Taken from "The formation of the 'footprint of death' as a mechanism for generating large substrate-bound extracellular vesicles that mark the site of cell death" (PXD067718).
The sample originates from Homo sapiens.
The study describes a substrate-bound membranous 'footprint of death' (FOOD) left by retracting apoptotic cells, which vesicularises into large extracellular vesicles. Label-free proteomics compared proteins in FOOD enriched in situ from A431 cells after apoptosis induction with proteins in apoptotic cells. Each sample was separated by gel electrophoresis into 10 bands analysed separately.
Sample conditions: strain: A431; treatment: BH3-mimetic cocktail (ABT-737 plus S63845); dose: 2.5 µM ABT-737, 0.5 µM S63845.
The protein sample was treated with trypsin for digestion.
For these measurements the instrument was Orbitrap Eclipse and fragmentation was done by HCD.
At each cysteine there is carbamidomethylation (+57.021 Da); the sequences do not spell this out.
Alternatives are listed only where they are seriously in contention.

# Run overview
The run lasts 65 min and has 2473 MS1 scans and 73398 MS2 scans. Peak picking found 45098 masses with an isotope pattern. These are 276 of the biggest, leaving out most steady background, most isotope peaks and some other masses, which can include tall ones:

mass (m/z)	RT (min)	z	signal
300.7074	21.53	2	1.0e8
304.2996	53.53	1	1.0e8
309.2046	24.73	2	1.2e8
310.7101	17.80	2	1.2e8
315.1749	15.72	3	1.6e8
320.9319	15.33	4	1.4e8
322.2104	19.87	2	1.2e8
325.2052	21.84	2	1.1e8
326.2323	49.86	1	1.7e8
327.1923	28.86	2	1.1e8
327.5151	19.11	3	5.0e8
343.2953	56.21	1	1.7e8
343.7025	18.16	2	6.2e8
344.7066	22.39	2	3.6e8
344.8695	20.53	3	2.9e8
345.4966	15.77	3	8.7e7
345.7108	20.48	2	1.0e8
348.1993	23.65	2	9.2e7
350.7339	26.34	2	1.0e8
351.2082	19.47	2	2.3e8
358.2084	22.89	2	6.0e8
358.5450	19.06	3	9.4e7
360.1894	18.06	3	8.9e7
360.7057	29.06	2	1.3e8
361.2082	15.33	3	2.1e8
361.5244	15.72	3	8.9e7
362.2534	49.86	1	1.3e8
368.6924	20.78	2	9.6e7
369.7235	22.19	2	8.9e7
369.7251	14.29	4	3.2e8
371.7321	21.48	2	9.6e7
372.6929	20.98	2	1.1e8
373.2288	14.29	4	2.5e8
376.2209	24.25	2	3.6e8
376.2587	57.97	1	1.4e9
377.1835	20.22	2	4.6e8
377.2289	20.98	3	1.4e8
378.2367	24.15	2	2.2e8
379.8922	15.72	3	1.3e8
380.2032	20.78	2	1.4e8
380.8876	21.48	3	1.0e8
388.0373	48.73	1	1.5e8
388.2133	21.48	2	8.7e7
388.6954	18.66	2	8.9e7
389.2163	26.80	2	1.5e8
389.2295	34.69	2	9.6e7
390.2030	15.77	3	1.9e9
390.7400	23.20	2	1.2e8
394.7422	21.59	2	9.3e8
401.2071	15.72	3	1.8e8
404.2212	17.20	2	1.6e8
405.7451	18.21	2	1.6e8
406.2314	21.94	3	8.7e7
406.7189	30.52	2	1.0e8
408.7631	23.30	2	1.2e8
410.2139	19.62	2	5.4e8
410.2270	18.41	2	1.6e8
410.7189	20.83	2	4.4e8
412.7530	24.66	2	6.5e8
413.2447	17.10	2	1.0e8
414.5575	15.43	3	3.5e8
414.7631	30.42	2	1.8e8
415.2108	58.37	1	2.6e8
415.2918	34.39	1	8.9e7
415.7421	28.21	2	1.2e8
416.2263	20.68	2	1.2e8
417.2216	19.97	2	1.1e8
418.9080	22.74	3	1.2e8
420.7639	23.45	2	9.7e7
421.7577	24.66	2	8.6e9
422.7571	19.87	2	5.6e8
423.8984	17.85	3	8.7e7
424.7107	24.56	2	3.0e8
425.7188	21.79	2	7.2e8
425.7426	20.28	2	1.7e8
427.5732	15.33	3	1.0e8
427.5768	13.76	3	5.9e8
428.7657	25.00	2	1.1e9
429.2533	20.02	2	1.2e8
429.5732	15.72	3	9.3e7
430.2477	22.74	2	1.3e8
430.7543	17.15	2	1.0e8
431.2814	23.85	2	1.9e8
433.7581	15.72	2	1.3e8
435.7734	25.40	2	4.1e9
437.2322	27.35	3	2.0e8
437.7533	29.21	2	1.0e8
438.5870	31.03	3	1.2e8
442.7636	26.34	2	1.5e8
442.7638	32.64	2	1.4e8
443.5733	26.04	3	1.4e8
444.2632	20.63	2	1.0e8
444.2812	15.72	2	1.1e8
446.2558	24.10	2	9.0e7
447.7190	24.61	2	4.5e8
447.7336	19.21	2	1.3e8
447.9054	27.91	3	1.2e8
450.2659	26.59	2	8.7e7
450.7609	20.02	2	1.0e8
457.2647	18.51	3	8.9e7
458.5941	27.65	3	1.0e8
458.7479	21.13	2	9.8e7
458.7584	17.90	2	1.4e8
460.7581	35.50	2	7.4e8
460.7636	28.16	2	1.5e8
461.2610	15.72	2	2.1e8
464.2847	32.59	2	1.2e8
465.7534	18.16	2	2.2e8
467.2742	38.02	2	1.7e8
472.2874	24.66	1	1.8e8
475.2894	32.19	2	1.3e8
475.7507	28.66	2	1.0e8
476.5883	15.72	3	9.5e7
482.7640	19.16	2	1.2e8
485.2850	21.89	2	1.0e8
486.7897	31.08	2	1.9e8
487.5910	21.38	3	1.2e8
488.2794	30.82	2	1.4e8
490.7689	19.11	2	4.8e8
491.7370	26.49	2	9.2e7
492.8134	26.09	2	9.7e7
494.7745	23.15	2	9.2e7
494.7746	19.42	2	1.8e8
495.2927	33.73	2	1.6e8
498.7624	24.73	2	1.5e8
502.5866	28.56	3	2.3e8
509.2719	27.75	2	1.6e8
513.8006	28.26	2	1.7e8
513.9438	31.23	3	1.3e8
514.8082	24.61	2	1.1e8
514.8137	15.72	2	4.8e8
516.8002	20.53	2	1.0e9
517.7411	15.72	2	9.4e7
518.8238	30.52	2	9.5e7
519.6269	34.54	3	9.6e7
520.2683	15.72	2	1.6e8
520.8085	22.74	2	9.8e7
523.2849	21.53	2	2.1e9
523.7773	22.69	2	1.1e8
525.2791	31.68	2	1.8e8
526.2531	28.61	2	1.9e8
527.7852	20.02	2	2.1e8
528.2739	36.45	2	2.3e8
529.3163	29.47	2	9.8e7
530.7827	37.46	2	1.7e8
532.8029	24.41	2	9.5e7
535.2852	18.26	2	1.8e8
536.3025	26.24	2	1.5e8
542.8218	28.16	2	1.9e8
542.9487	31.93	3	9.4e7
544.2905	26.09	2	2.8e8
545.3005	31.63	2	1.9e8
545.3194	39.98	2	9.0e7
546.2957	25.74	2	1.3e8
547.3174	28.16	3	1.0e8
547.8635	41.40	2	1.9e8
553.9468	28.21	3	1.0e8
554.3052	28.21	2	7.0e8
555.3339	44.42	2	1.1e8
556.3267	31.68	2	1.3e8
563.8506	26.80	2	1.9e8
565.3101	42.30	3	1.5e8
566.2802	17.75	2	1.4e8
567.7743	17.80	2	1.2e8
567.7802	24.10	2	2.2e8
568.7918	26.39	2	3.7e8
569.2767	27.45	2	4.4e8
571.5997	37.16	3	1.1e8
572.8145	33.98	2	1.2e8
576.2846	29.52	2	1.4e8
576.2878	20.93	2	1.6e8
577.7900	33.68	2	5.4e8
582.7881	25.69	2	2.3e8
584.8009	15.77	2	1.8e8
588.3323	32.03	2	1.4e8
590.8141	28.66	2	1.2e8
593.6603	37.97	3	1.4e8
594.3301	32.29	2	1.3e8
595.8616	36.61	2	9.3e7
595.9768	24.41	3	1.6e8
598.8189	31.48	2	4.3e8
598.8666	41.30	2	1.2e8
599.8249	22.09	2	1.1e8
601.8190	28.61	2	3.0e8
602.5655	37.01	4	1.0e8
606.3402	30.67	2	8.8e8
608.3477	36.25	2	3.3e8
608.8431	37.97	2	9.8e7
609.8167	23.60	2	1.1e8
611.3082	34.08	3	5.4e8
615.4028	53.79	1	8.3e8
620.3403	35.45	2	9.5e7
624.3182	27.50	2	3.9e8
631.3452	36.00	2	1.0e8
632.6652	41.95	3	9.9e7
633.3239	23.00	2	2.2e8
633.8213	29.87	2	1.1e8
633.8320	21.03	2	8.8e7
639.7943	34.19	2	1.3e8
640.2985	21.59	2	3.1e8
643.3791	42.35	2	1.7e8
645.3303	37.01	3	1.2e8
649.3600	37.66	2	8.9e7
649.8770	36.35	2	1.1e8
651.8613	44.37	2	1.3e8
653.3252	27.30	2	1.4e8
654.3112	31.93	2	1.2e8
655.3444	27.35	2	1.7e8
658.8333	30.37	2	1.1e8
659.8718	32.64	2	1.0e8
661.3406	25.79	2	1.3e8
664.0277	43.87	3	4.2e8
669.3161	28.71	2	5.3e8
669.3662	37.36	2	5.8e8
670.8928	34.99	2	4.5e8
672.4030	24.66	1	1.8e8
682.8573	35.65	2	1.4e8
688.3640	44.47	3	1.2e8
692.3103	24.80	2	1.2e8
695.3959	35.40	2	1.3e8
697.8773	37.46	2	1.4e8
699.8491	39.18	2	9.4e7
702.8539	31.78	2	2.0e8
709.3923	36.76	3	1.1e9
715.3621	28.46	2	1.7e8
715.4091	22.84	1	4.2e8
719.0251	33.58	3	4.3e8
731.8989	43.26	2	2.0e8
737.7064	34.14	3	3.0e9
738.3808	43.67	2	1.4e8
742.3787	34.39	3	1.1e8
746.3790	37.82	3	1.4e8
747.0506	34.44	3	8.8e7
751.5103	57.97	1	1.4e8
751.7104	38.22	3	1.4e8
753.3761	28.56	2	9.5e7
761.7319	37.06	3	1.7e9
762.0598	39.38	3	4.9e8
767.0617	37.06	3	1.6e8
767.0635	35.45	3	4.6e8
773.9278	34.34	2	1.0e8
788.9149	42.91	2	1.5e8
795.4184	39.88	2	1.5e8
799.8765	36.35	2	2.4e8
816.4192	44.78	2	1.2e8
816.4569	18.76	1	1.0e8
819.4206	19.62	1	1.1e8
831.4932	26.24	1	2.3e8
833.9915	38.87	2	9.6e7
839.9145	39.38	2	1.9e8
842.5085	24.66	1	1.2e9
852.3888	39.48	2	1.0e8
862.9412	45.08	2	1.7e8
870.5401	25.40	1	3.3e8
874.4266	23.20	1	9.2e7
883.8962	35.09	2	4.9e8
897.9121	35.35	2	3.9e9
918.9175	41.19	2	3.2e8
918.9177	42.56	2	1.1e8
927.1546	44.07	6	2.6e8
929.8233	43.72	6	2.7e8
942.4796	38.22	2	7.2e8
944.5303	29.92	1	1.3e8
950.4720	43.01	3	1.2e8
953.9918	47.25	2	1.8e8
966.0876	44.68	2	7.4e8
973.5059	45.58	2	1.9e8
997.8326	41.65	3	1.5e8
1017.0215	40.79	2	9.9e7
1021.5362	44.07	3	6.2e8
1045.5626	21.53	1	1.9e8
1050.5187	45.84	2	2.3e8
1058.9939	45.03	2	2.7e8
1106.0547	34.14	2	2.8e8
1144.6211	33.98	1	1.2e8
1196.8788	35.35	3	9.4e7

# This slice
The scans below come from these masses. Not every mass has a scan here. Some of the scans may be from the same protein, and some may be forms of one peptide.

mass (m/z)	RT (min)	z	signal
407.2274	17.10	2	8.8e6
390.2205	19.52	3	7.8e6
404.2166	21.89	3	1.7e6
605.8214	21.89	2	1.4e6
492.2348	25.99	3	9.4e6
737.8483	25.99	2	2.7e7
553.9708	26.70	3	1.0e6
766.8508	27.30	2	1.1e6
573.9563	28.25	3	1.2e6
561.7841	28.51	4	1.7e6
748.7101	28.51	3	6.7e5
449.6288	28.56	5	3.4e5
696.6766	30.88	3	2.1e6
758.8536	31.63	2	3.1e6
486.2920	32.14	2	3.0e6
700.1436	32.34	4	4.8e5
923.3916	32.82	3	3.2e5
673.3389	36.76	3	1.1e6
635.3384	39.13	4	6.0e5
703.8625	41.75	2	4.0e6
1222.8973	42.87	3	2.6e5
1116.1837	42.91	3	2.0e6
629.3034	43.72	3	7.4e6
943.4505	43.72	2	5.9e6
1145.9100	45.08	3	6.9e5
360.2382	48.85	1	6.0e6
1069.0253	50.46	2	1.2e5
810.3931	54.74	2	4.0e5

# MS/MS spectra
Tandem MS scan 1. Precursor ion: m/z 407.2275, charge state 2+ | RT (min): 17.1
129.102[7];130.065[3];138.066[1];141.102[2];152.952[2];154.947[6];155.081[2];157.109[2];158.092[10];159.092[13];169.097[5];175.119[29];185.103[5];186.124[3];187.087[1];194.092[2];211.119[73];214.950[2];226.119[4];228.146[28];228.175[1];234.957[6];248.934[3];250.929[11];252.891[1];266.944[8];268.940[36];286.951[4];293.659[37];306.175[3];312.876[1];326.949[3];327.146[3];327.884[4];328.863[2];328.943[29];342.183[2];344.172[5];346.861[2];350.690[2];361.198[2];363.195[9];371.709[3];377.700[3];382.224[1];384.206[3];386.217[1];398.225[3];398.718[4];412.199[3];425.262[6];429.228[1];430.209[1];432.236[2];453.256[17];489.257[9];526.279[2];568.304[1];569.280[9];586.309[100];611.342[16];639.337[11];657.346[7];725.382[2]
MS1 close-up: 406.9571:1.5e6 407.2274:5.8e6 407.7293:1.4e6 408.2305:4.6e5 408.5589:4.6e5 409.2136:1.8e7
Likeliest peptide: ARPGAWR (confidence 0.99)
Protein: Large ribosomal subunit protein uL29m (MRPL47, Q9HD33)
Peak annotations: {"y1+": 175.119, "y2+": 361.198, "y3+": 432.236, "y4+": 489.257, "y5+": 586.309, "y5++": 293.659, "y6++": 371.709, "b2+": 228.146, "b4+": 382.224, "b5+": 453.256, "b6+": 639.337, "y1-H2O+": 157.109, "y1-NH3+": 158.092, "y2-NH3+": 344.172, "y5-NH3+": 569.280, "y6-NH3+": 725.382, "y6-NH3++": 363.195, "b2-NH3+": 211.119, "a5+": 425.262, "a6+": 611.342, "prec-H2O++": 398.225, "prec-NH3++": 398.718, "internal PG": 155.081, "internal PGA": 226.119, "internal PGAW": 412.199, "Imm-W": 159.092}

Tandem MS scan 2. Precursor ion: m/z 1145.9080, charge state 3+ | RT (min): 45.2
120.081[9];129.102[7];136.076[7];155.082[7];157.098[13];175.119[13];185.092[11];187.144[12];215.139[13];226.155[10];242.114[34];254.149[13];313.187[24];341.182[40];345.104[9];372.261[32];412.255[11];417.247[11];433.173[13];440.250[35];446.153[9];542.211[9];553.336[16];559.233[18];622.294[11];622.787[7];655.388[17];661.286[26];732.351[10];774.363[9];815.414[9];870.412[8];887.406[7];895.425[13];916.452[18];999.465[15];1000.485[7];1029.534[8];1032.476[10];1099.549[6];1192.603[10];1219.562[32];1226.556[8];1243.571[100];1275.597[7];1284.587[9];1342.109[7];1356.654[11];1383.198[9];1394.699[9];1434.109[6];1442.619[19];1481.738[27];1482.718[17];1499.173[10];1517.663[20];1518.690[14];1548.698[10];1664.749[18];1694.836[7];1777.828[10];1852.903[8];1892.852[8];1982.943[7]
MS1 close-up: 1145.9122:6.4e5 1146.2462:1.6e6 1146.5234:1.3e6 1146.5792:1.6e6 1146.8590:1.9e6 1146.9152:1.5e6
Likeliest peptide: ITDNDIQSLVLEIEGTNVSTTYITCPADPKK (confidence 0.99)
Protein: Cilia- and flagella-associated protein 20 (CFAP20, Q9Y6A4)
Peak annotations: {"y3+": 372.261, "y6+": 655.388, "y7+": 815.414, "y8+": 916.452, "y9+": 1029.534, "y10+": 1192.603, "y12+": 1394.699, "y13+": 1481.738, "y15+": 1694.836, "y17+": 1852.903, "b2+": 215.139, "b5+": 559.233, "b8+": 887.406, "b9+": 1000.485, "b10+": 1099.549, "y1-H2O+": 129.102, "y13-H2O++": 732.351, "b5-NH3+": 542.211, "a2+": 187.144, "internal DPK": 341.182, "internal DND": 345.104, "internal TDND": 446.153, "Imm-Y": 136.076}

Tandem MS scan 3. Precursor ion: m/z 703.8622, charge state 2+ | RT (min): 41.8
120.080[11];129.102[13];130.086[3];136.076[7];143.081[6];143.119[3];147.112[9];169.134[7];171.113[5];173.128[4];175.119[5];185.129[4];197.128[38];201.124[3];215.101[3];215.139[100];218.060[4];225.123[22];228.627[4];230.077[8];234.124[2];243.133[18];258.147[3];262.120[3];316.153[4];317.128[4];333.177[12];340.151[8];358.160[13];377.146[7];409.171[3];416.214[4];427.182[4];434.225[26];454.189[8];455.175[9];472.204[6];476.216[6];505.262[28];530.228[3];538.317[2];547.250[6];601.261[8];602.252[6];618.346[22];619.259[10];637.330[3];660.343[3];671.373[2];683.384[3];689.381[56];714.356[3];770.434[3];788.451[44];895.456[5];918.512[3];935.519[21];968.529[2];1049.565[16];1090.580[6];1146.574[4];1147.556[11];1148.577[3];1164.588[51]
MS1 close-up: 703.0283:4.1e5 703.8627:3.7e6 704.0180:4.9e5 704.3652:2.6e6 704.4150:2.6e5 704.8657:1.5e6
Likeliest peptide: unidentified

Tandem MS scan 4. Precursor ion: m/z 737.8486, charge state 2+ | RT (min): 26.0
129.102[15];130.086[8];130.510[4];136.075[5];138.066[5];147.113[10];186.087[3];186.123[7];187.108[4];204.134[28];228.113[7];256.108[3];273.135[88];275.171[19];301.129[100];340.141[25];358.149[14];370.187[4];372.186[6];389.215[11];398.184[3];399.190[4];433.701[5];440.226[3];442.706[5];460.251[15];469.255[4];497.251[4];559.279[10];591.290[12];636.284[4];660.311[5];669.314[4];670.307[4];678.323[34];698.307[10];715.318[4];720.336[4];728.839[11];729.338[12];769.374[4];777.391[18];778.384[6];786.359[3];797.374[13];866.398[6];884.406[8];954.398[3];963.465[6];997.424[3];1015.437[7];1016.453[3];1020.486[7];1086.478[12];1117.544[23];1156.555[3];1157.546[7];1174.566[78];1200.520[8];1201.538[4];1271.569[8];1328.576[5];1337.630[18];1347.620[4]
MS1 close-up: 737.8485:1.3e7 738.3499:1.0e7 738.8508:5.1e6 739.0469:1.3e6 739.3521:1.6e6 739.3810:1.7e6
Likeliest peptide: HYGPGWVSMANAGK (confidence 0.99)
Protein: Peptidyl-prolyl cis-trans isomerase B (PPIB, P23284)
Peak annotations: {"y1+": 147.113, "y2+": 204.134, "y3+": 275.171, "y4+": 389.215, "y5+": 460.251, "y6+": 591.290, "y7+": 678.323, "y8+": 777.391, "y9+": 963.465, "y10+": 1020.486, "y11+": 1117.544, "y11++": 559.279, "y12+": 1174.566, "y13+": 1337.630, "y13++": 669.314, "b2+": 301.129, "b3+": 358.149, "b6+": 698.307, "b7+": 797.374, "b7++": 399.190, "b8+": 884.406, "b8++": 442.706, "b9+": 1015.437, "b10+": 1086.478, "b11+": 1200.520, "b12+": 1271.569, "b12++": 636.284, "b13+": 1328.576, "y1-H2O+": 129.102, "y1-NH3+": 130.086, "y2-H2O+": 186.123, "y2-NH3+": 187.108, "y4-NH3+": 372.186, "y7-H2O+": 660.311, "y12-H2O+": 1156.555, "y12-NH3+": 1157.546, "b3-H2O+": 340.141, "b8-H2O+": 866.398, "b8-H2O++": 433.701, "b9-H2O+": 997.424, "a2+": 273.135, "a6+": 670.307, "a7+": 769.374, "prec-H2O++": 728.839, "prec-NH3++": 729.338, "internal AN": 186.087, "internal GPGW": 398.184, "internal PGWV": 440.226, "Imm-Y": 136.075}

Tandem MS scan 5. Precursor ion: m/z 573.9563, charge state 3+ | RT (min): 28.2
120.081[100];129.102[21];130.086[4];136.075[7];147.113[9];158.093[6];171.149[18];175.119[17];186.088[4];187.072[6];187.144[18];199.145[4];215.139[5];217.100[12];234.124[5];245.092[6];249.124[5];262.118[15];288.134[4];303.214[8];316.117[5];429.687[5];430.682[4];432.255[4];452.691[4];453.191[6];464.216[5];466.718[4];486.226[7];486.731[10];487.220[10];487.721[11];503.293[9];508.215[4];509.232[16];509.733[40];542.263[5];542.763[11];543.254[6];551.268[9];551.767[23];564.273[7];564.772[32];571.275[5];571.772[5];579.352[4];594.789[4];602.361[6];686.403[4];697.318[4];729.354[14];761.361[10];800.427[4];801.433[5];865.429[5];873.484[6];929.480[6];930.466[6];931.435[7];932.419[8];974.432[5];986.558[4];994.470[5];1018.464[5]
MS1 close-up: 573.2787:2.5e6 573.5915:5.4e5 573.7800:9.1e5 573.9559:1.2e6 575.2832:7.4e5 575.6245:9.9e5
Likeliest peptide: VVDSM[Oxidation]DALDKVVQER (confidence 0.90)
Protein: Large ribosomal subunit protein uL29m (MRPL47, Q9HD33)
Peak annotations: {"y1+": 175.119, "y7+": 873.484, "y8+": 986.558, "y13++": 761.361, "b2+": 199.145, "y1-NH3+": 158.093, "a2+": 171.149}

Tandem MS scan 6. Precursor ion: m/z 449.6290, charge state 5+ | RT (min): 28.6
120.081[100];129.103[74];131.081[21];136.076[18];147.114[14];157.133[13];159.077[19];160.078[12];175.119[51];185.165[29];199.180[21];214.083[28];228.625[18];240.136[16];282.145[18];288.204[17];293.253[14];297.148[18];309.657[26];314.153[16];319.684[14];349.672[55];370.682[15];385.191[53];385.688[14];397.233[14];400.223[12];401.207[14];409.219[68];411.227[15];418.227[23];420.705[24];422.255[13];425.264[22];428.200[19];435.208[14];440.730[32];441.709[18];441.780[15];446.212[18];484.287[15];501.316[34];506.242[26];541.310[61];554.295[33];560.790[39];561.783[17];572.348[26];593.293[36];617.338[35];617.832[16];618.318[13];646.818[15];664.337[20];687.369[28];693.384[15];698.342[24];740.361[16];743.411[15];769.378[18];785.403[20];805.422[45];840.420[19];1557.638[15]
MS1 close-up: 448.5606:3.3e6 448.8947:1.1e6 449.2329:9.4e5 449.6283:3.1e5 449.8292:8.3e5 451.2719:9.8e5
Likeliest peptide: RHEGFAAALGDGKEPEGIFSR (confidence 0.90)
Protein: Large ribosomal subunit protein bL20m (MRPL20, Q9BYC9)
Peak annotations: {"y1+": 175.119, "y3+": 409.219, "y7+": 805.422, "b5++": 314.153, "b6+": 698.342, "b6++": 349.672, "b7+": 769.378, "b7++": 385.191, "b8+": 840.420, "b8++": 420.705, "b13-H2O++": 646.818, "prec++++": 561.783, "Imm-F": 120.081}

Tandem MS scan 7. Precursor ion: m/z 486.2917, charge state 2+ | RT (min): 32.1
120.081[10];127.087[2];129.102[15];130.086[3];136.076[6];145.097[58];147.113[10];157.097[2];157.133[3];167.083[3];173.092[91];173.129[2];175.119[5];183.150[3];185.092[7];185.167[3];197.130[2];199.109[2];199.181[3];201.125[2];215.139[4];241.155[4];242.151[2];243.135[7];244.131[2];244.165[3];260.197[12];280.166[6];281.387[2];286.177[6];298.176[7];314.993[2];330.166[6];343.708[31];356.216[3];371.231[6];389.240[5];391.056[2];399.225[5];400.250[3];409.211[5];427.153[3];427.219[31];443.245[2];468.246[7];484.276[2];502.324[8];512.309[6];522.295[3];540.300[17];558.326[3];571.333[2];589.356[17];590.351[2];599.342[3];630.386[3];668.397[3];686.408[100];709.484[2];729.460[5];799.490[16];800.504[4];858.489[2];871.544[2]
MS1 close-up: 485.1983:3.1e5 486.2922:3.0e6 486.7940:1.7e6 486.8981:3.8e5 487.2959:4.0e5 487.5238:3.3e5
Likeliest peptide: TALPSLELK (confidence 0.99)
Protein: ATP synthase subunit s, mitochondrial (DMAC2L, Q99766)
Peak annotations: {"y1+": 147.113, "y2+": 260.197, "y3+": 389.240, "y4+": 502.324, "y5+": 589.356, "y6+": 686.408, "y6++": 343.708, "y7+": 799.490, "y7++": 400.250, "b2+": 173.092, "b3+": 286.177, "y1-H2O+": 129.102, "y1-NH3+": 130.086, "y3-H2O+": 371.231, "y6-H2O+": 668.397, "a2+": 145.097, "internal PS-CO": 157.097, "internal PS-H2O": 167.083, "internal SL-CO": 173.129, "internal PS": 185.092, "internal SL": 201.125, "internal LE-CO": 215.139, "internal LE": 243.135, "internal LPS-H2O": 280.166, "internal LPS": 298.176, "internal SLE": 330.166, "internal LEL": 356.216, "internal PSLE": 427.219, "internal PSLEL": 540.300}

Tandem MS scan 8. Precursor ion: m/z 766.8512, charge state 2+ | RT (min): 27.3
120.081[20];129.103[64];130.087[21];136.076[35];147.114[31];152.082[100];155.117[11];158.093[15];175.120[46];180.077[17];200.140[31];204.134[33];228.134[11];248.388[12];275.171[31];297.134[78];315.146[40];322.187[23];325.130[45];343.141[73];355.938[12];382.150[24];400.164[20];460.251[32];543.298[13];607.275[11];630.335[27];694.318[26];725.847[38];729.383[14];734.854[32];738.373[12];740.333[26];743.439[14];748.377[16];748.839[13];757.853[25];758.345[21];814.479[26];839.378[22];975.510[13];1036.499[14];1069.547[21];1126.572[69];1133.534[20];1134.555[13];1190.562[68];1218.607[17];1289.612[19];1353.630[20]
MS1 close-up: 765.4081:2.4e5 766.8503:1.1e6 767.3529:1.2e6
Compared with scan 4, the neutral mass is about 58.01 Da heavier. Recurring here: that scan's y1+, y2+, y3+ and y5+.
Likeliest peptide: [Acetyl]-HYGPGWVSM[Oxidation]ANAGK (confidence 0.85)
Protein: Peptidyl-prolyl cis-trans isomerase B (PPIB, P23284)
Peak annotations: {"y1+": 147.114, "y2+": 204.134, "y3+": 275.171, "y5+": 460.251, "y7+": 694.318, "y10+": 1036.499, "y11+": 1133.534, "y12+": 1190.562, "y13+": 1353.630, "b1+": 180.077, "b2+": 343.141, "b3+": 400.164, "b7+": 839.378, "y1-H2O+": 129.103, "y1-NH3+": 130.087, "y11-CH4SO+": 1069.547, "b2-H2O+": 325.130, "b3-H2O+": 382.150, "a1+": 152.082, "a2+": 315.146, "prec-CH4SO++": 734.854, "prec-H2O++": 757.853, "prec-NH3++": 758.345, "Imm-Y": 136.076}

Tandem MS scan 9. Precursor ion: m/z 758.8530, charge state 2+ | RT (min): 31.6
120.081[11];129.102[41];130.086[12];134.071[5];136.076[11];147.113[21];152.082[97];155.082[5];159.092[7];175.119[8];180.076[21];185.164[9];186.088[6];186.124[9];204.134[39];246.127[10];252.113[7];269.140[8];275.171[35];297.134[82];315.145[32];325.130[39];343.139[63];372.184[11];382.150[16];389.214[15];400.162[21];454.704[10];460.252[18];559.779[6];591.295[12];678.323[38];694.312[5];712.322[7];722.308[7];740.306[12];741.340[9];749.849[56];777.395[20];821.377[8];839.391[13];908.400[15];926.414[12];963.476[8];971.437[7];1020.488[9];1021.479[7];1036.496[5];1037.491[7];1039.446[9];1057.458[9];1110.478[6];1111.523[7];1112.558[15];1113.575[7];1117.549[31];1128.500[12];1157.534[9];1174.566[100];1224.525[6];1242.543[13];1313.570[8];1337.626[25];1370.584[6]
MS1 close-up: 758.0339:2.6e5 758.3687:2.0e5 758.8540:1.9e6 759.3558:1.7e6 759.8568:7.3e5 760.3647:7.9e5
Relative to scan 8, the neutral mass is about 16.00 Da lighter. Shared peaks include that scan's b1+, b2+, b3+, b7+, y1+, y2+, y3+ and y5+. Moved by the same mass: that scan's y7+ to 678.323, y10+ to 1020.488, y11+ to 1117.549, y12+ to 1174.566, y13+ to 1337.626.
Likeliest peptide: [Acetyl]-HYGPGWVSMANAGK (confidence 0.65)
Protein: Peptidyl-prolyl cis-trans isomerase B (PPIB, P23284), if the peptide is right
Peak annotations: {"y1+": 147.113, "y2+": 204.134, "y3+": 275.171, "y4+": 389.214, "y5+": 460.252, "y6+": 591.295, "y7+": 678.323, "y8+": 777.395, "y9+": 963.476, "y10+": 1020.488, "y11+": 1117.549, "y12+": 1174.566, "y13+": 1337.626, "b1+": 180.076, "b2+": 343.139, "b3+": 400.162, "b6+": 740.306, "b7+": 839.391, "b8+": 926.414, "b9+": 1057.458, "b10+": 1128.500, "b11+": 1242.543, "b12+": 1313.570, "b13+": 1370.584, "y1-H2O+": 129.102, "y1-NH3+": 130.086, "y2-H2O+": 186.124, "y4-NH3+": 372.184, "y12-NH3+": 1157.534, "b2-H2O+": 325.130, "b3-H2O+": 382.150, "b6-H2O+": 722.308, "b7-H2O+": 821.377, "b8-H2O+": 908.400, "b8-H2O++": 454.704, "b9-H2O+": 1039.446, "b10-H2O+": 1110.478, "b11-H2O+": 1224.525, "a1+": 152.082, "a2+": 315.145, "a6+": 712.322, "prec-H2O++": 749.849, "internal GP": 155.082, "internal AN": 186.088, "Imm-Y": 136.076, "Imm-W": 159.092}

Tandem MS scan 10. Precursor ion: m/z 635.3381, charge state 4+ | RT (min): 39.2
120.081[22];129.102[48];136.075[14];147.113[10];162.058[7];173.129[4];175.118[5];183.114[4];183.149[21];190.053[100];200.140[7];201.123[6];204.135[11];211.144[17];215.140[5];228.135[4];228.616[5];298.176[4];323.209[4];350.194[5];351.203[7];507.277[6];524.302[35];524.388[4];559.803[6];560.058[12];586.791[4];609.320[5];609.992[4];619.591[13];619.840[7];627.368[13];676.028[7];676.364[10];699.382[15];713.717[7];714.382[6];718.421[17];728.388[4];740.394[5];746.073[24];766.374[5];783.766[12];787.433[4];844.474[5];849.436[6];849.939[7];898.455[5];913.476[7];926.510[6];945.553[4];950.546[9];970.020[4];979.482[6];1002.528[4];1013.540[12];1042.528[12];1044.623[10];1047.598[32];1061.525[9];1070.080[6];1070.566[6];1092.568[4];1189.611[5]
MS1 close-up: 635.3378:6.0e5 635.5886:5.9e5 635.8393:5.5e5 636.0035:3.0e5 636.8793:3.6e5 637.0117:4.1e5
Likeliest peptide: [Acetyl]-M[Oxidation]LPLSIKDDEYKPPKFNLFGK (confidence 0.99)
Protein: Zinc transporter 7 (SLC30A7, Q8NEW0)
Peak annotations: {"y1+": 147.113, "y2+": 204.135, "y3+": 351.203, "y8+": 950.546, "y9+": 1047.598, "y9++": 524.302, "y14++": 849.436, "y15++": 913.476, "y15+++": 609.320, "y16++": 970.020, "y17++": 1013.540, "y17+++": 676.028, "y18++": 1070.080, "y18+++": 713.717, "y19+++": 746.073, "y19++++": 559.803, "y20+++": 783.766, "b1+": 190.053, "y1-H2O+": 129.102, "a1+": 162.058, "internal LS-CO": 173.129, "internal LS-H2O": 183.114, "internal LP-CO": 183.149, "internal NL-CO": 200.140, "internal LS": 201.123, "internal LP": 211.144, "internal NL": 228.135, "internal PLS": 298.176, "internal KPP": 323.209, "Imm-F": 120.081, "Imm-Y": 136.075, "y19++++ isotope": 560.058, "y17+++ isotope": 676.364, "y14++ isotope": 849.939}

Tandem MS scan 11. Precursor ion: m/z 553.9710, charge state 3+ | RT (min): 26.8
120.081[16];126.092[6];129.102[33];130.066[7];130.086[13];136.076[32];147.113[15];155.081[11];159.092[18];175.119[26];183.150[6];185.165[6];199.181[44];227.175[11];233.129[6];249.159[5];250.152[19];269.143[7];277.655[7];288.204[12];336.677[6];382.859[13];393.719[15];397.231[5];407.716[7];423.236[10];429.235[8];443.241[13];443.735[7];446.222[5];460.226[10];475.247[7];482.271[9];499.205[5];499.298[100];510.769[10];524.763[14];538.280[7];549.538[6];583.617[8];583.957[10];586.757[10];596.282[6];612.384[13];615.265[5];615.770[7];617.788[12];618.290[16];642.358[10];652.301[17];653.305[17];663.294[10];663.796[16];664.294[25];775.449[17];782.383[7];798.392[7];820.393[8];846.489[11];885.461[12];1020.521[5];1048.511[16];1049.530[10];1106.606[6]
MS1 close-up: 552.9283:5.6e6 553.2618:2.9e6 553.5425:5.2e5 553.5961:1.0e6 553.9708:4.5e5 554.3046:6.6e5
Likeliest peptide: KGRPDPYAYIPLNR (confidence 0.90)
Protein: RRP12-like protein (RRP12, Q5JTH9)
Peak annotations: {"y1+": 175.119, "y4+": 499.298, "y4++": 250.152, "y5+": 612.384, "y6+": 775.449, "y7+": 846.489, "y9+": 1106.606, "b5++": 277.655, "b7++": 407.716, "b8+": 885.461, "b8++": 443.241, "b9+": 1048.511, "b9++": 524.763, "y4-NH3+": 482.271, "b5-NH3++": 269.143, "Imm-Y": 136.076}

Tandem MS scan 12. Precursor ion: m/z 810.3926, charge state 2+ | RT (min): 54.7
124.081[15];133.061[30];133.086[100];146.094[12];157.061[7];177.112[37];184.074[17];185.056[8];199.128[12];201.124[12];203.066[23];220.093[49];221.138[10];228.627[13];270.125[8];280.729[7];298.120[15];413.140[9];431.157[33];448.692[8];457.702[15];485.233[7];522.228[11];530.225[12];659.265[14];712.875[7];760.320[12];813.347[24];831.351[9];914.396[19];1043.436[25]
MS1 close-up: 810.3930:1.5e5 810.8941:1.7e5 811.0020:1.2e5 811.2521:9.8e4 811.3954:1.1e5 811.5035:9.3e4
Likeliest peptide: [Acetyl]-SWDVETATELLLSN (confidence 0.85)
Protein: Ubiquitin-conjugating enzyme E2 K (UBE2K, P61086)
Peak annotations: {"y1+": 133.061, "y2+": 220.093, "b3+": 431.157, "b4+": 530.225, "b5+": 659.265, "b6+": 760.320, "b7+": 831.351, "y2-NH3+": 203.066, "b2-H2O+": 298.120, "b7-H2O+": 813.347, "b8-H2O+": 914.396, "b9-H2O+": 1043.436, "internal LS": 201.124}

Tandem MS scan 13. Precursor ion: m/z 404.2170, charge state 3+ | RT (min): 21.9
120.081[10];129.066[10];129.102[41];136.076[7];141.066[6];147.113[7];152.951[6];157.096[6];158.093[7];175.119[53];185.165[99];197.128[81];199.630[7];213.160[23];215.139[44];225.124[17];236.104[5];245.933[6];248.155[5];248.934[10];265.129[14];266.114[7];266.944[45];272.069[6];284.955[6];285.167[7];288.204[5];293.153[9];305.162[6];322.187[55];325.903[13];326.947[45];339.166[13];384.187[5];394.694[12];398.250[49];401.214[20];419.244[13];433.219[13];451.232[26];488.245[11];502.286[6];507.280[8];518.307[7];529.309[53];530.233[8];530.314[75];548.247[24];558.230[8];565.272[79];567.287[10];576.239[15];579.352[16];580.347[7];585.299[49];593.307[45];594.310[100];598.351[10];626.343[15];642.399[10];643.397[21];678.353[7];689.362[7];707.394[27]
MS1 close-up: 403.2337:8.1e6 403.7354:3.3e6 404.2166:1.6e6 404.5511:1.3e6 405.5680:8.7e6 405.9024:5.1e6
Likeliest peptide: QRLPMPSPER (confidence 0.99)
Protein: Large ribosomal subunit protein uL29m (MRPL47, Q9HD33)
Peak annotations: {"y1+": 175.119, "y3+": 401.214, "y4+": 488.245, "y5+": 585.299, "y5++": 293.153, "b2+": 285.167, "b3+": 398.250, "b3++": 199.630, "b4++": 248.155, "b5+": 626.343, "y1-NH3+": 158.093, "y3-NH3+": 384.187, "y5-H2O+": 567.287, "b5-NH3++": 305.162, "a5+": 598.351}

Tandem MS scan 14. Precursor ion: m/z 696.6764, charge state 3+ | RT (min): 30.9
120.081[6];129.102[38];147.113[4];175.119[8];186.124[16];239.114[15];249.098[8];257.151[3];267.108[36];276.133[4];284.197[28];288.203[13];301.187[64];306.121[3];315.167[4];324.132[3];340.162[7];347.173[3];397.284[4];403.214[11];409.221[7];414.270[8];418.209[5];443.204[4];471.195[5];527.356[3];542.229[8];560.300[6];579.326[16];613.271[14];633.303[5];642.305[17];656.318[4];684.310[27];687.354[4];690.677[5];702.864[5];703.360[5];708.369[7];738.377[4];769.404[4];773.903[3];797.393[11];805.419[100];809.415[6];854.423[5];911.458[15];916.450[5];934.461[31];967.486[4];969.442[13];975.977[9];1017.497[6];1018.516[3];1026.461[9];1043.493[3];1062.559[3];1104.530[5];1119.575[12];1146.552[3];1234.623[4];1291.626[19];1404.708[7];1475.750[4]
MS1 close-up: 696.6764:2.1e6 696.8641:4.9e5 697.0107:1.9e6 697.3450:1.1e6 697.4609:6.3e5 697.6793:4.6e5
Compared with scan 6, the neutral mass is about 156.10 Da lighter. Recurring here: scan 6's y1+, y3+ and y7+. Shifted by that mass: scan 6's b6+ to 542.229 (b5+ here), b7+ to 613.271 (b6+ here), b8+ to 684.310 (b7+ here).
Likeliest peptide: HEGFAAALGDGKEPEGIFSR (confidence 0.99)
Protein: Large ribosomal subunit protein bL20m (MRPL20, Q9BYC9)
Peak annotations: {"y1+": 175.119, "y3+": 409.221, "y5+": 579.326, "y6+": 708.369, "y7+": 805.419, "y7++": 403.214, "y8+": 934.461, "y9+": 1062.559, "y10+": 1119.575, "y10++": 560.300, "y12+": 1291.626, "y13+": 1404.708, "y13++": 702.864, "y14+": 1475.750, "y14++": 738.377, "y15++": 773.903, "y16++": 809.415, "y18++": 911.458, "y19++": 975.977, "b2+": 267.108, "b3+": 324.132, "b4+": 471.195, "b5+": 542.229, "b6+": 613.271, "b7+": 684.310, "b8+": 797.393, "b9+": 854.423, "b10+": 969.442, "b11+": 1026.461, "b13++": 642.305, "y8-H2O+": 916.450, "b2-H2O+": 249.098, "b3-H2O+": 306.121, "b13-H2O++": 633.303, "a2+": 239.114, "a4+": 443.204, "a7+": 656.318, "a8+": 769.404, "prec-H2O+++": 690.677, "internal GK": 186.124, "internal GFA": 276.133, "internal GKE": 315.167, "internal GFAA": 347.173, "Imm-F": 120.081, "y13++ isotope": 703.360}

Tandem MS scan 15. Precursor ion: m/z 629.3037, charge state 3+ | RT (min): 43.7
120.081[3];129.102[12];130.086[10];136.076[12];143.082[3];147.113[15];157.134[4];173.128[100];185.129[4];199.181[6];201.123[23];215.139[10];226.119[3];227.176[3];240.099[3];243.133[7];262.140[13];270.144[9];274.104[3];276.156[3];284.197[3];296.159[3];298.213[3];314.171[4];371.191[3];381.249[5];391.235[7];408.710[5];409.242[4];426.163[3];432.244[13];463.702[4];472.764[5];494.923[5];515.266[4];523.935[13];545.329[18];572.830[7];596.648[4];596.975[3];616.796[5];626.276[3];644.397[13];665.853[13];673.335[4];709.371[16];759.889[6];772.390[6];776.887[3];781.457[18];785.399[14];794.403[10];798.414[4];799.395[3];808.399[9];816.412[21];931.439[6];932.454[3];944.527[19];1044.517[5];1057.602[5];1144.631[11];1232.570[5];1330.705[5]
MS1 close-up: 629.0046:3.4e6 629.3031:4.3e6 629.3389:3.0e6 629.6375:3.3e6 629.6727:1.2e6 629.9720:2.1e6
Likeliest peptide: SLS[Phospho]TSGESLYHVLGLDK (confidence 0.98)
Protein: DnaJ homolog subfamily C member 5 (DNAJC5, Q9H3Z4)
Peak annotations: {"y1+": 147.113, "y2+": 262.140, "y4+": 432.244, "y5+": 545.329, "y6+": 644.397, "y7+": 781.457, "y7++": 391.235, "y8+": 944.527, "y8++": 472.764, "y9+": 1057.602, "y10+": 1144.631, "y12+": 1330.705, "y12++": 665.853, "y13++": 709.371, "y14++": 759.889, "b2+": 201.123, "y1-H2O+": 129.102, "y1-NH3+": 130.086, "y15-H3PO4++": 794.403, "b3-H3PO4+": 270.144, "b4-H3PO4+": 371.191, "a2+": 173.128, "prec-H3PO4+++": 596.648, "internal SGE": 274.104, "internal LGL": 284.197, "Imm-Y": 136.076}
Another precursor seems to contribute: ELAILLGMLDPAEKDEK (3+), giving b2+ 243.133, y2+ 276.156, b3+ 314.171, y7+ 816.412, y8+ 931.439, y9+ 1044.517

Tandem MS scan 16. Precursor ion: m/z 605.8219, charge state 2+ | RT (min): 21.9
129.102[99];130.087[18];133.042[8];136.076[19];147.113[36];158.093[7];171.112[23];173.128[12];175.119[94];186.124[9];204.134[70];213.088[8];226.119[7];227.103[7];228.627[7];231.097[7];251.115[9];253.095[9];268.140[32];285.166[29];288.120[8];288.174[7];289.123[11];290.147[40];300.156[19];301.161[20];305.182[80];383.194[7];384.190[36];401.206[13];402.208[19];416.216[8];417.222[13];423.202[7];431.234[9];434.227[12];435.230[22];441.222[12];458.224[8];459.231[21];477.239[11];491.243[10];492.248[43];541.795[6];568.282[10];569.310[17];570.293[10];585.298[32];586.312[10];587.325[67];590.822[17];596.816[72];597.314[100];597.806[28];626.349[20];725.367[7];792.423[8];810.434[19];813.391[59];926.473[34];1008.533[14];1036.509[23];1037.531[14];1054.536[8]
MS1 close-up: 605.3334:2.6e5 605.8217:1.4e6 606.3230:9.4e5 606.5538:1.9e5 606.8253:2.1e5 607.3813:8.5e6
Same neutral mass as scan 13, at another charge and at about the same time. Recurring here: scan 13's b2+, b5+, y1+ and y5+.
Likeliest peptide: QRLPMPSPER (confidence 0.99)
Protein: Large ribosomal subunit protein uL29m (MRPL47, Q9HD33)
Peak annotations: {"y1+": 175.119, "y5+": 585.298, "y7+": 813.391, "y8+": 926.473, "y9++": 541.795, "b2+": 285.166, "b5+": 626.349, "b7+": 810.434, "y1-NH3+": 158.093, "y3-NH3+": 384.190, "b2-NH3+": 268.140, "b7-H2O+": 792.423, "prec-H2O++": 596.816, "prec-NH3++": 597.314}

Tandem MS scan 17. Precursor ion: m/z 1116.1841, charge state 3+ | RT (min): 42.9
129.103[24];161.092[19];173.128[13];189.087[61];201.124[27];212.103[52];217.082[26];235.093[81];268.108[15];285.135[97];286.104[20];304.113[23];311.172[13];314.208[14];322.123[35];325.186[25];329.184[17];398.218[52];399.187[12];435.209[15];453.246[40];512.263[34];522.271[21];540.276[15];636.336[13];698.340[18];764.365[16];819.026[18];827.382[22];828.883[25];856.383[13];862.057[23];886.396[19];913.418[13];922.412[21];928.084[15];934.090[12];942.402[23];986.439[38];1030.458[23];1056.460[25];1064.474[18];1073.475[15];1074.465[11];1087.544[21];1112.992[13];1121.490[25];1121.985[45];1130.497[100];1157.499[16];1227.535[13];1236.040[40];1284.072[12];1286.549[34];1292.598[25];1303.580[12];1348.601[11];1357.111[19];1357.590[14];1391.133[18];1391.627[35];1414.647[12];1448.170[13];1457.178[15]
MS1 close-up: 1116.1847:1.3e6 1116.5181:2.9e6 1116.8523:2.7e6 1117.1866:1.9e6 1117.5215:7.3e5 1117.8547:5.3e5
Likeliest peptide: FHINWEDNTEKLEDAESSNPNLQSLLSTD (confidence 0.99)
Protein: Histone chaperone ASF1A (ASF1A, Q9Y294)
Peak annotations: {"y2+": 235.093, "y3+": 322.123, "y4+": 435.209, "y10+": 1087.544, "b2+": 285.135, "b3+": 398.218, "b4+": 512.263, "b5+": 698.340, "b6+": 827.382, "b7+": 942.402, "b8+": 1056.460, "b9+": 1157.499, "b10+": 1286.549, "b11+": 1414.647, "b12++": 764.365, "b13++": 828.883, "b14++": 886.396, "b16++": 986.439, "b18++": 1073.475, "b19++": 1130.497, "b21++": 1236.040, "b22++": 1292.598, "y2-H2O+": 217.082, "y3-H2O+": 304.113, "b15-NH3++": 913.418, "b18-H2O++": 1064.474, "b19-H2O++": 1121.490, "b19-NH3++": 1121.985, "b21-NH3++": 1227.535, "b22-NH3++": 1284.072, "b24-H2O++": 1391.133, "b24-NH3++": 1391.627, "b25-NH3++": 1448.170, "internal ST-CO": 161.092, "internal SL-CO": 173.128, "internal ST": 189.087, "internal SL": 201.124, "internal NP": 212.103, "internal LQS-H2O": 311.172, "internal SLL": 314.208, "internal PNL": 325.186, "internal LQS": 329.184, "internal PNLQ": 453.246, "internal PNLQS": 540.276}

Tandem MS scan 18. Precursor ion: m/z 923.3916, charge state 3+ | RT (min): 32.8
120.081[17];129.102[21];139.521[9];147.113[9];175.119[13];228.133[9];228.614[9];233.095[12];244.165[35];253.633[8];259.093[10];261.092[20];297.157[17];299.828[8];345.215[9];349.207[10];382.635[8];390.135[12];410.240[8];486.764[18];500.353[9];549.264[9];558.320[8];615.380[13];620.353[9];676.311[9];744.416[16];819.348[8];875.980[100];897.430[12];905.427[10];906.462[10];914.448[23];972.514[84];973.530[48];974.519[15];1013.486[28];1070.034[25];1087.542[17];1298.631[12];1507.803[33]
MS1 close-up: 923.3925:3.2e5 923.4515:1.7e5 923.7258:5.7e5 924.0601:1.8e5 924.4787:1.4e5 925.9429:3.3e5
Likeliest peptide: MEEEEGAKGEDEEM[Oxidation]ADPMEDVIIR (confidence 0.90)
Protein: RRP12-like protein (RRP12, Q5JTH9)
Peak annotations: {"y1+": 175.119, "y4+": 500.353, "y5+": 615.380, "y6+": 744.416, "y8+": 972.514, "y8++": 486.764, "y9+": 1087.542, "b2+": 261.092, "b3+": 390.135, "a2+": 233.095}

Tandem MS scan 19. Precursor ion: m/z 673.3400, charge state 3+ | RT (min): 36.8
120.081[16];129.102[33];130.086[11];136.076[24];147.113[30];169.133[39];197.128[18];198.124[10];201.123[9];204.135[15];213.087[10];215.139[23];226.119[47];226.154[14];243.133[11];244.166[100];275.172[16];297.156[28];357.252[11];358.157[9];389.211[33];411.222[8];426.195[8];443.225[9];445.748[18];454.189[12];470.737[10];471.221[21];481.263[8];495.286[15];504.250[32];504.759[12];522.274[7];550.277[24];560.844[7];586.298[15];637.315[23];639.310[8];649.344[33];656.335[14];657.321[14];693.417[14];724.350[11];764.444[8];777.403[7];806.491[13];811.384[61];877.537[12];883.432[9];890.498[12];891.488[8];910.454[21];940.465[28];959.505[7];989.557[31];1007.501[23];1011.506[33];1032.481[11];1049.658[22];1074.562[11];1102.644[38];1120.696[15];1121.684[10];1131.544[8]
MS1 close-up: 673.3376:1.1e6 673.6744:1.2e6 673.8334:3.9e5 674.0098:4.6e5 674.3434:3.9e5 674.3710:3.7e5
Likeliest peptide: [Acetyl]-LWAHVYAGAPVSSPEYTK (confidence 0.80)
Protein: Ubiquitin-conjugating enzyme E2 K (UBE2K, P61086), if the peptide is right
Peak annotations: {"y1+": 147.113, "y3+": 411.222, "y5+": 637.315, "y6+": 724.350, "y7+": 811.384, "y8+": 910.454, "y9+": 1007.501, "y9++": 504.250, "b4+": 550.277, "b5+": 649.344, "b7+": 883.432, "b8+": 940.465, "b8++": 470.737, "b9+": 1011.506, "y1-H2O+": 129.102, "y1-NH3+": 130.086, "internal GAP": 226.119, "internal AGAP": 297.156, "Imm-Y": 136.076}

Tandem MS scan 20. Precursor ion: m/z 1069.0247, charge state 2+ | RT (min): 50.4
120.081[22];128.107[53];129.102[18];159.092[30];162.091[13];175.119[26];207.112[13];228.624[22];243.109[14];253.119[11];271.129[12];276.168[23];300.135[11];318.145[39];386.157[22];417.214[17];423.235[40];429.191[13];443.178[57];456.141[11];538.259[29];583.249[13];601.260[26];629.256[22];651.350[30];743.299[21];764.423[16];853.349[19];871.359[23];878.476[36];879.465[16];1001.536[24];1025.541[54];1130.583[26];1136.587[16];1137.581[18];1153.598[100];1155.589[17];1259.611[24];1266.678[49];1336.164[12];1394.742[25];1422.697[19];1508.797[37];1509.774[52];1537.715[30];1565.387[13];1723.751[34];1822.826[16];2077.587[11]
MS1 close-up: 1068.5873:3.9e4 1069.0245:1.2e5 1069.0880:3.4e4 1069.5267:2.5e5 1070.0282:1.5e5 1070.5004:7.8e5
Likeliest peptide: [Acetyl]-LDDGWNQIQFNLLDFTR (confidence 0.85)
Protein: Cilia- and flagella-associated protein 20 (CFAP20, Q9Y6A4)
Peak annotations: {"y1+": 175.119, "y2+": 276.168, "y3+": 423.235, "y4+": 538.259, "y5+": 651.350, "y6+": 764.423, "y7+": 878.476, "y8+": 1025.541, "y9+": 1153.598, "y10+": 1266.678, "y11+": 1394.742, "y12+": 1508.797, "b2+": 271.129, "b3+": 386.157, "b4+": 443.178, "b5+": 629.256, "b6+": 743.299, "b7+": 871.359, "y9-NH3+": 1136.587, "b2-H2O+": 253.119, "b7-H2O+": 853.349, "a1+": 128.107, "a5+": 601.260, "internal NQ": 243.109, "internal WNQ": 429.191, "Imm-F": 120.081, "Imm-W": 159.092, "y9-NH3+ isotope": 1137.581}

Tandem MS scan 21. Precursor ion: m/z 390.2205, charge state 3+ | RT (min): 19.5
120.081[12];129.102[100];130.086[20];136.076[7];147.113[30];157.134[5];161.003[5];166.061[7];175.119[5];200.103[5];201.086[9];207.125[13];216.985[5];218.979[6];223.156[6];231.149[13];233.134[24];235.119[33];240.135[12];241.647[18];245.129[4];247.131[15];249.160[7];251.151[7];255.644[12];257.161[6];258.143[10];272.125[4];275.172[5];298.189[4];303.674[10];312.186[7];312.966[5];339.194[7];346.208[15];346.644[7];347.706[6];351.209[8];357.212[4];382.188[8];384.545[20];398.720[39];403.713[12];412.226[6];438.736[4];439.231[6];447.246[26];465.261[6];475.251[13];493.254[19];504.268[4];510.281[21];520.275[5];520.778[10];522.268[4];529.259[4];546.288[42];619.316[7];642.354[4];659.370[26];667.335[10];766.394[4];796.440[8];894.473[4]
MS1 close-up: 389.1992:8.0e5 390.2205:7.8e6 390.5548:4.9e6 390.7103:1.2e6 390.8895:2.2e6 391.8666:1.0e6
Likeliest peptide: KFPHLAEAQK (confidence 0.99)
Protein: Large ribosomal subunit protein uL29m (MRPL47, Q9HD33)
Peak annotations: {"y1+": 147.113, "y2+": 275.172, "y3+": 346.208, "y4+": 475.251, "y5+": 546.288, "y6+": 659.370, "y7+": 796.440, "y7++": 398.720, "y8++": 447.246, "y9++": 520.778, "b4+": 510.281, "b4++": 255.644, "b5++": 312.186, "b6++": 347.706, "b7++": 412.226, "b8+": 894.473, "y1-H2O+": 129.102, "y1-NH3+": 130.086, "y2-H2O+": 257.161, "y2-NH3+": 258.143, "y5-NH3+": 529.259, "y6-NH3+": 642.354, "b4-NH3+": 493.254, "b4-NH3++": 247.131, "b5-NH3++": 303.674, "b6-NH3++": 339.194, "b7-NH3++": 403.713, "b8-H2O++": 438.736, "b8-NH3++": 439.231, "prec-NH3+++": 384.545, "internal AQ": 200.103, "internal AE": 201.086, "internal PH-CO": 207.125, "internal HL-CO": 223.156, "internal PH": 235.119, "internal FP": 245.129, "internal HL": 251.151, "internal AEA": 272.125, "internal FPH": 382.188, "internal PHLAEA": 619.316, "Imm-F": 120.081}

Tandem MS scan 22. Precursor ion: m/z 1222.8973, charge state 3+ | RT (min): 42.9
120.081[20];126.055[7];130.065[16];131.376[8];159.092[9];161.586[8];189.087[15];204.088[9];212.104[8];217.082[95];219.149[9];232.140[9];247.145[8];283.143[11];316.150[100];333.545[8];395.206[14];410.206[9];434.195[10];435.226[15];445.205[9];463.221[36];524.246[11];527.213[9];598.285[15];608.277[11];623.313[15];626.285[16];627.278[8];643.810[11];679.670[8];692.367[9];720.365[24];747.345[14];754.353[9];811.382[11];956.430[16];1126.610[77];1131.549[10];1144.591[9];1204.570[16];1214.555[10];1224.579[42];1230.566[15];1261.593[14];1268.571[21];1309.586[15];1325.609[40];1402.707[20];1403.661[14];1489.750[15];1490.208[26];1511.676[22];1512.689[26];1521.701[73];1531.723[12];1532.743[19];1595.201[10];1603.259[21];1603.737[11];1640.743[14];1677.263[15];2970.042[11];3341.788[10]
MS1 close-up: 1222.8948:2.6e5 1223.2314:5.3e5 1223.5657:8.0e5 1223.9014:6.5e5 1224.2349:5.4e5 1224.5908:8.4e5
Likeliest peptide: TSGGGSQGFSGRSAVVSGSSRM[Oxidation]SCVAHSGGAGGGAYGFR (confidence 0.40); or MGANSLERMGPAMGPALGAGIERM[Oxidation]GLAMGGGGGASFDR (confidence 0.05)
The fragments do not clearly separate these candidates.
Peak annotations, assuming the first: {"b2+": 189.087, "Imm-F": 120.081}

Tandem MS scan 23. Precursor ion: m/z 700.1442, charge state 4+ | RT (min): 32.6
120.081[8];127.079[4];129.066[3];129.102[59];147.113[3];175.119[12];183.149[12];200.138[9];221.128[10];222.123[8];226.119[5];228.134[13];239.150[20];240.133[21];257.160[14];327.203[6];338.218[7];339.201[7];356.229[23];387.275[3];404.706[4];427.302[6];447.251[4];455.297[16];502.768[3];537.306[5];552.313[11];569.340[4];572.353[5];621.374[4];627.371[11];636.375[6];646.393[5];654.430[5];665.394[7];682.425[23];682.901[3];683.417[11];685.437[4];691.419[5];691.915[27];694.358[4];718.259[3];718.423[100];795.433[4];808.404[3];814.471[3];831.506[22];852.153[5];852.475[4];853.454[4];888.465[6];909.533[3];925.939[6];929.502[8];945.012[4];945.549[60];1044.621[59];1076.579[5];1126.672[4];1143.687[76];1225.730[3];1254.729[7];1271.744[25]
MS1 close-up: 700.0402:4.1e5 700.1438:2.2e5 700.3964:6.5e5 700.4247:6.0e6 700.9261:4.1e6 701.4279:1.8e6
Likeliest peptide: DKPLKDVIIADCGKIEVEKPFAIAK (confidence 0.90)
Protein: Peptidyl-prolyl cis-trans isomerase B (PPIB, P23284)
Peak annotations: {"y1+": 147.113, "y6+": 646.393, "y14++": 795.433, "y16++": 888.465, "y17++": 945.012, "y23+++": 852.153, "b8+": 909.533, "b19++": 1076.579, "y1-H2O+": 129.102, "y2-H2O+": 200.138, "b2-H2O+": 226.119, "Imm-F": 120.081}
Another precursor seems to contribute: KQVVNIPSFIVR (2+), giving y1+ 175.119, b2+ 257.160, b3+ 356.229, b4+ 455.297, b5+ 569.340, b6+ 682.425, y6+ 718.423, y7+ 831.506, y8+ 945.549, y9+ 1044.621, y10+ 1143.687, b11+ 1225.730, y11+ 1271.744

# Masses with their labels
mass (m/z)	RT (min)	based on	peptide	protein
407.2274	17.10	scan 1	ARPGAWR	MRPL47
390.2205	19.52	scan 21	KFPHLAEAQK	MRPL47
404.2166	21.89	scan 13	QRLPMPSPER	MRPL47
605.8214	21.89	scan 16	QRLPMPSPER	MRPL47
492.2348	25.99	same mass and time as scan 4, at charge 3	HYGPGWVSMANAGK	PPIB
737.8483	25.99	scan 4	HYGPGWVSMANAGK	PPIB
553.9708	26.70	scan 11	KGRPDPYAYIPLNR	RRP12
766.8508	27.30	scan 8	[Acetyl]-HYGPGWVSM[Oxidation]ANAGK	PPIB
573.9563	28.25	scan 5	VVDSM[Oxidation]DALDKVVQER	MRPL47
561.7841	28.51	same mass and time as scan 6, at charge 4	RHEGFAAALGDGKEPEGIFSR	MRPL20
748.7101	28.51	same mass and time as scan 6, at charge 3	RHEGFAAALGDGKEPEGIFSR	MRPL20
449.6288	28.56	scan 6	RHEGFAAALGDGKEPEGIFSR	MRPL20
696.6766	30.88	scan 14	HEGFAAALGDGKEPEGIFSR	MRPL20
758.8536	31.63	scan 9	[Acetyl]-HYGPGWVSMANAGK (uncertain)	PPIB, if the peptide is right
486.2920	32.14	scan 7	TALPSLELK	DMAC2L
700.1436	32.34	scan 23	DKPLKDVIIADCGKIEVEKPFAIAK	PPIB
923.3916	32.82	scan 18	MEEEEGAKGEDEEM[Oxidation]ADPMEDVIIR	RRP12
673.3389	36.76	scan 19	[Acetyl]-LWAHVYAGAPVSSPEYTK (uncertain)	UBE2K, if the peptide is right
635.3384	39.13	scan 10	[Acetyl]-M[Oxidation]LPLSIKDDEYKPPKFNLFGK	SLC30A7
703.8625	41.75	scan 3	unlabelled	-
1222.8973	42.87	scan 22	TSGGGSQGFSGRSAVVSGSSRM[Oxidation]SCVAHSGGAGGGAYGFR (only a guess)	-
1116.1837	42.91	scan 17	FHINWEDNTEKLEDAESSNPNLQSLLSTD	ASF1A
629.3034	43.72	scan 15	SLS[Phospho]TSGESLYHVLGLDK	DNAJC5
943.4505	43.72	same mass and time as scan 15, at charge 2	SLS[Phospho]TSGESLYHVLGLDK	DNAJC5
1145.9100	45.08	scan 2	ITDNDIQSLVLEIEGTNVSTTYITCPADPKK	CFAP20
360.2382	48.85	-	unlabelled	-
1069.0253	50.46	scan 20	[Acetyl]-LDDGWNQIQFNLLDFTR	CFAP20
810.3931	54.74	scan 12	[Acetyl]-SWDVETATELLLSN	UBE2K

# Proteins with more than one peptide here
- Scans 1, 5, 13, 16 and 21: 4 peptides of Large ribosomal subunit protein uL29m (MRPL47, Q9HD33). These scans cover residues 122-131, 135-149, 163-169 and 237-246 of its 250 residues.
- Scans 2 and 20: 2 peptides of Cilia- and flagella-associated protein 20 (CFAP20, Q9Y6A4). These scans cover residues 37-67 and 125-141 of its 193 residues.
- Scans 4, 8 and 23: 2 peptides of Peptidyl-prolyl cis-trans isomerase B (PPIB, P23284). These scans cover residues 132-145 and 191-215 of its 216 residues. Scan 9 may belong here too.
- Scans 6 and 14: 2 peptides of Large ribosomal subunit protein bL20m (MRPL20, Q9BYC9). These scans cover residues 124-144 of its 149 residues.
- Scans 11 and 18: 2 peptides of RRP12-like protein (RRP12, Q5JTH9). These scans cover residues 1165-1188 and 1245-1258 of its 1297 residues.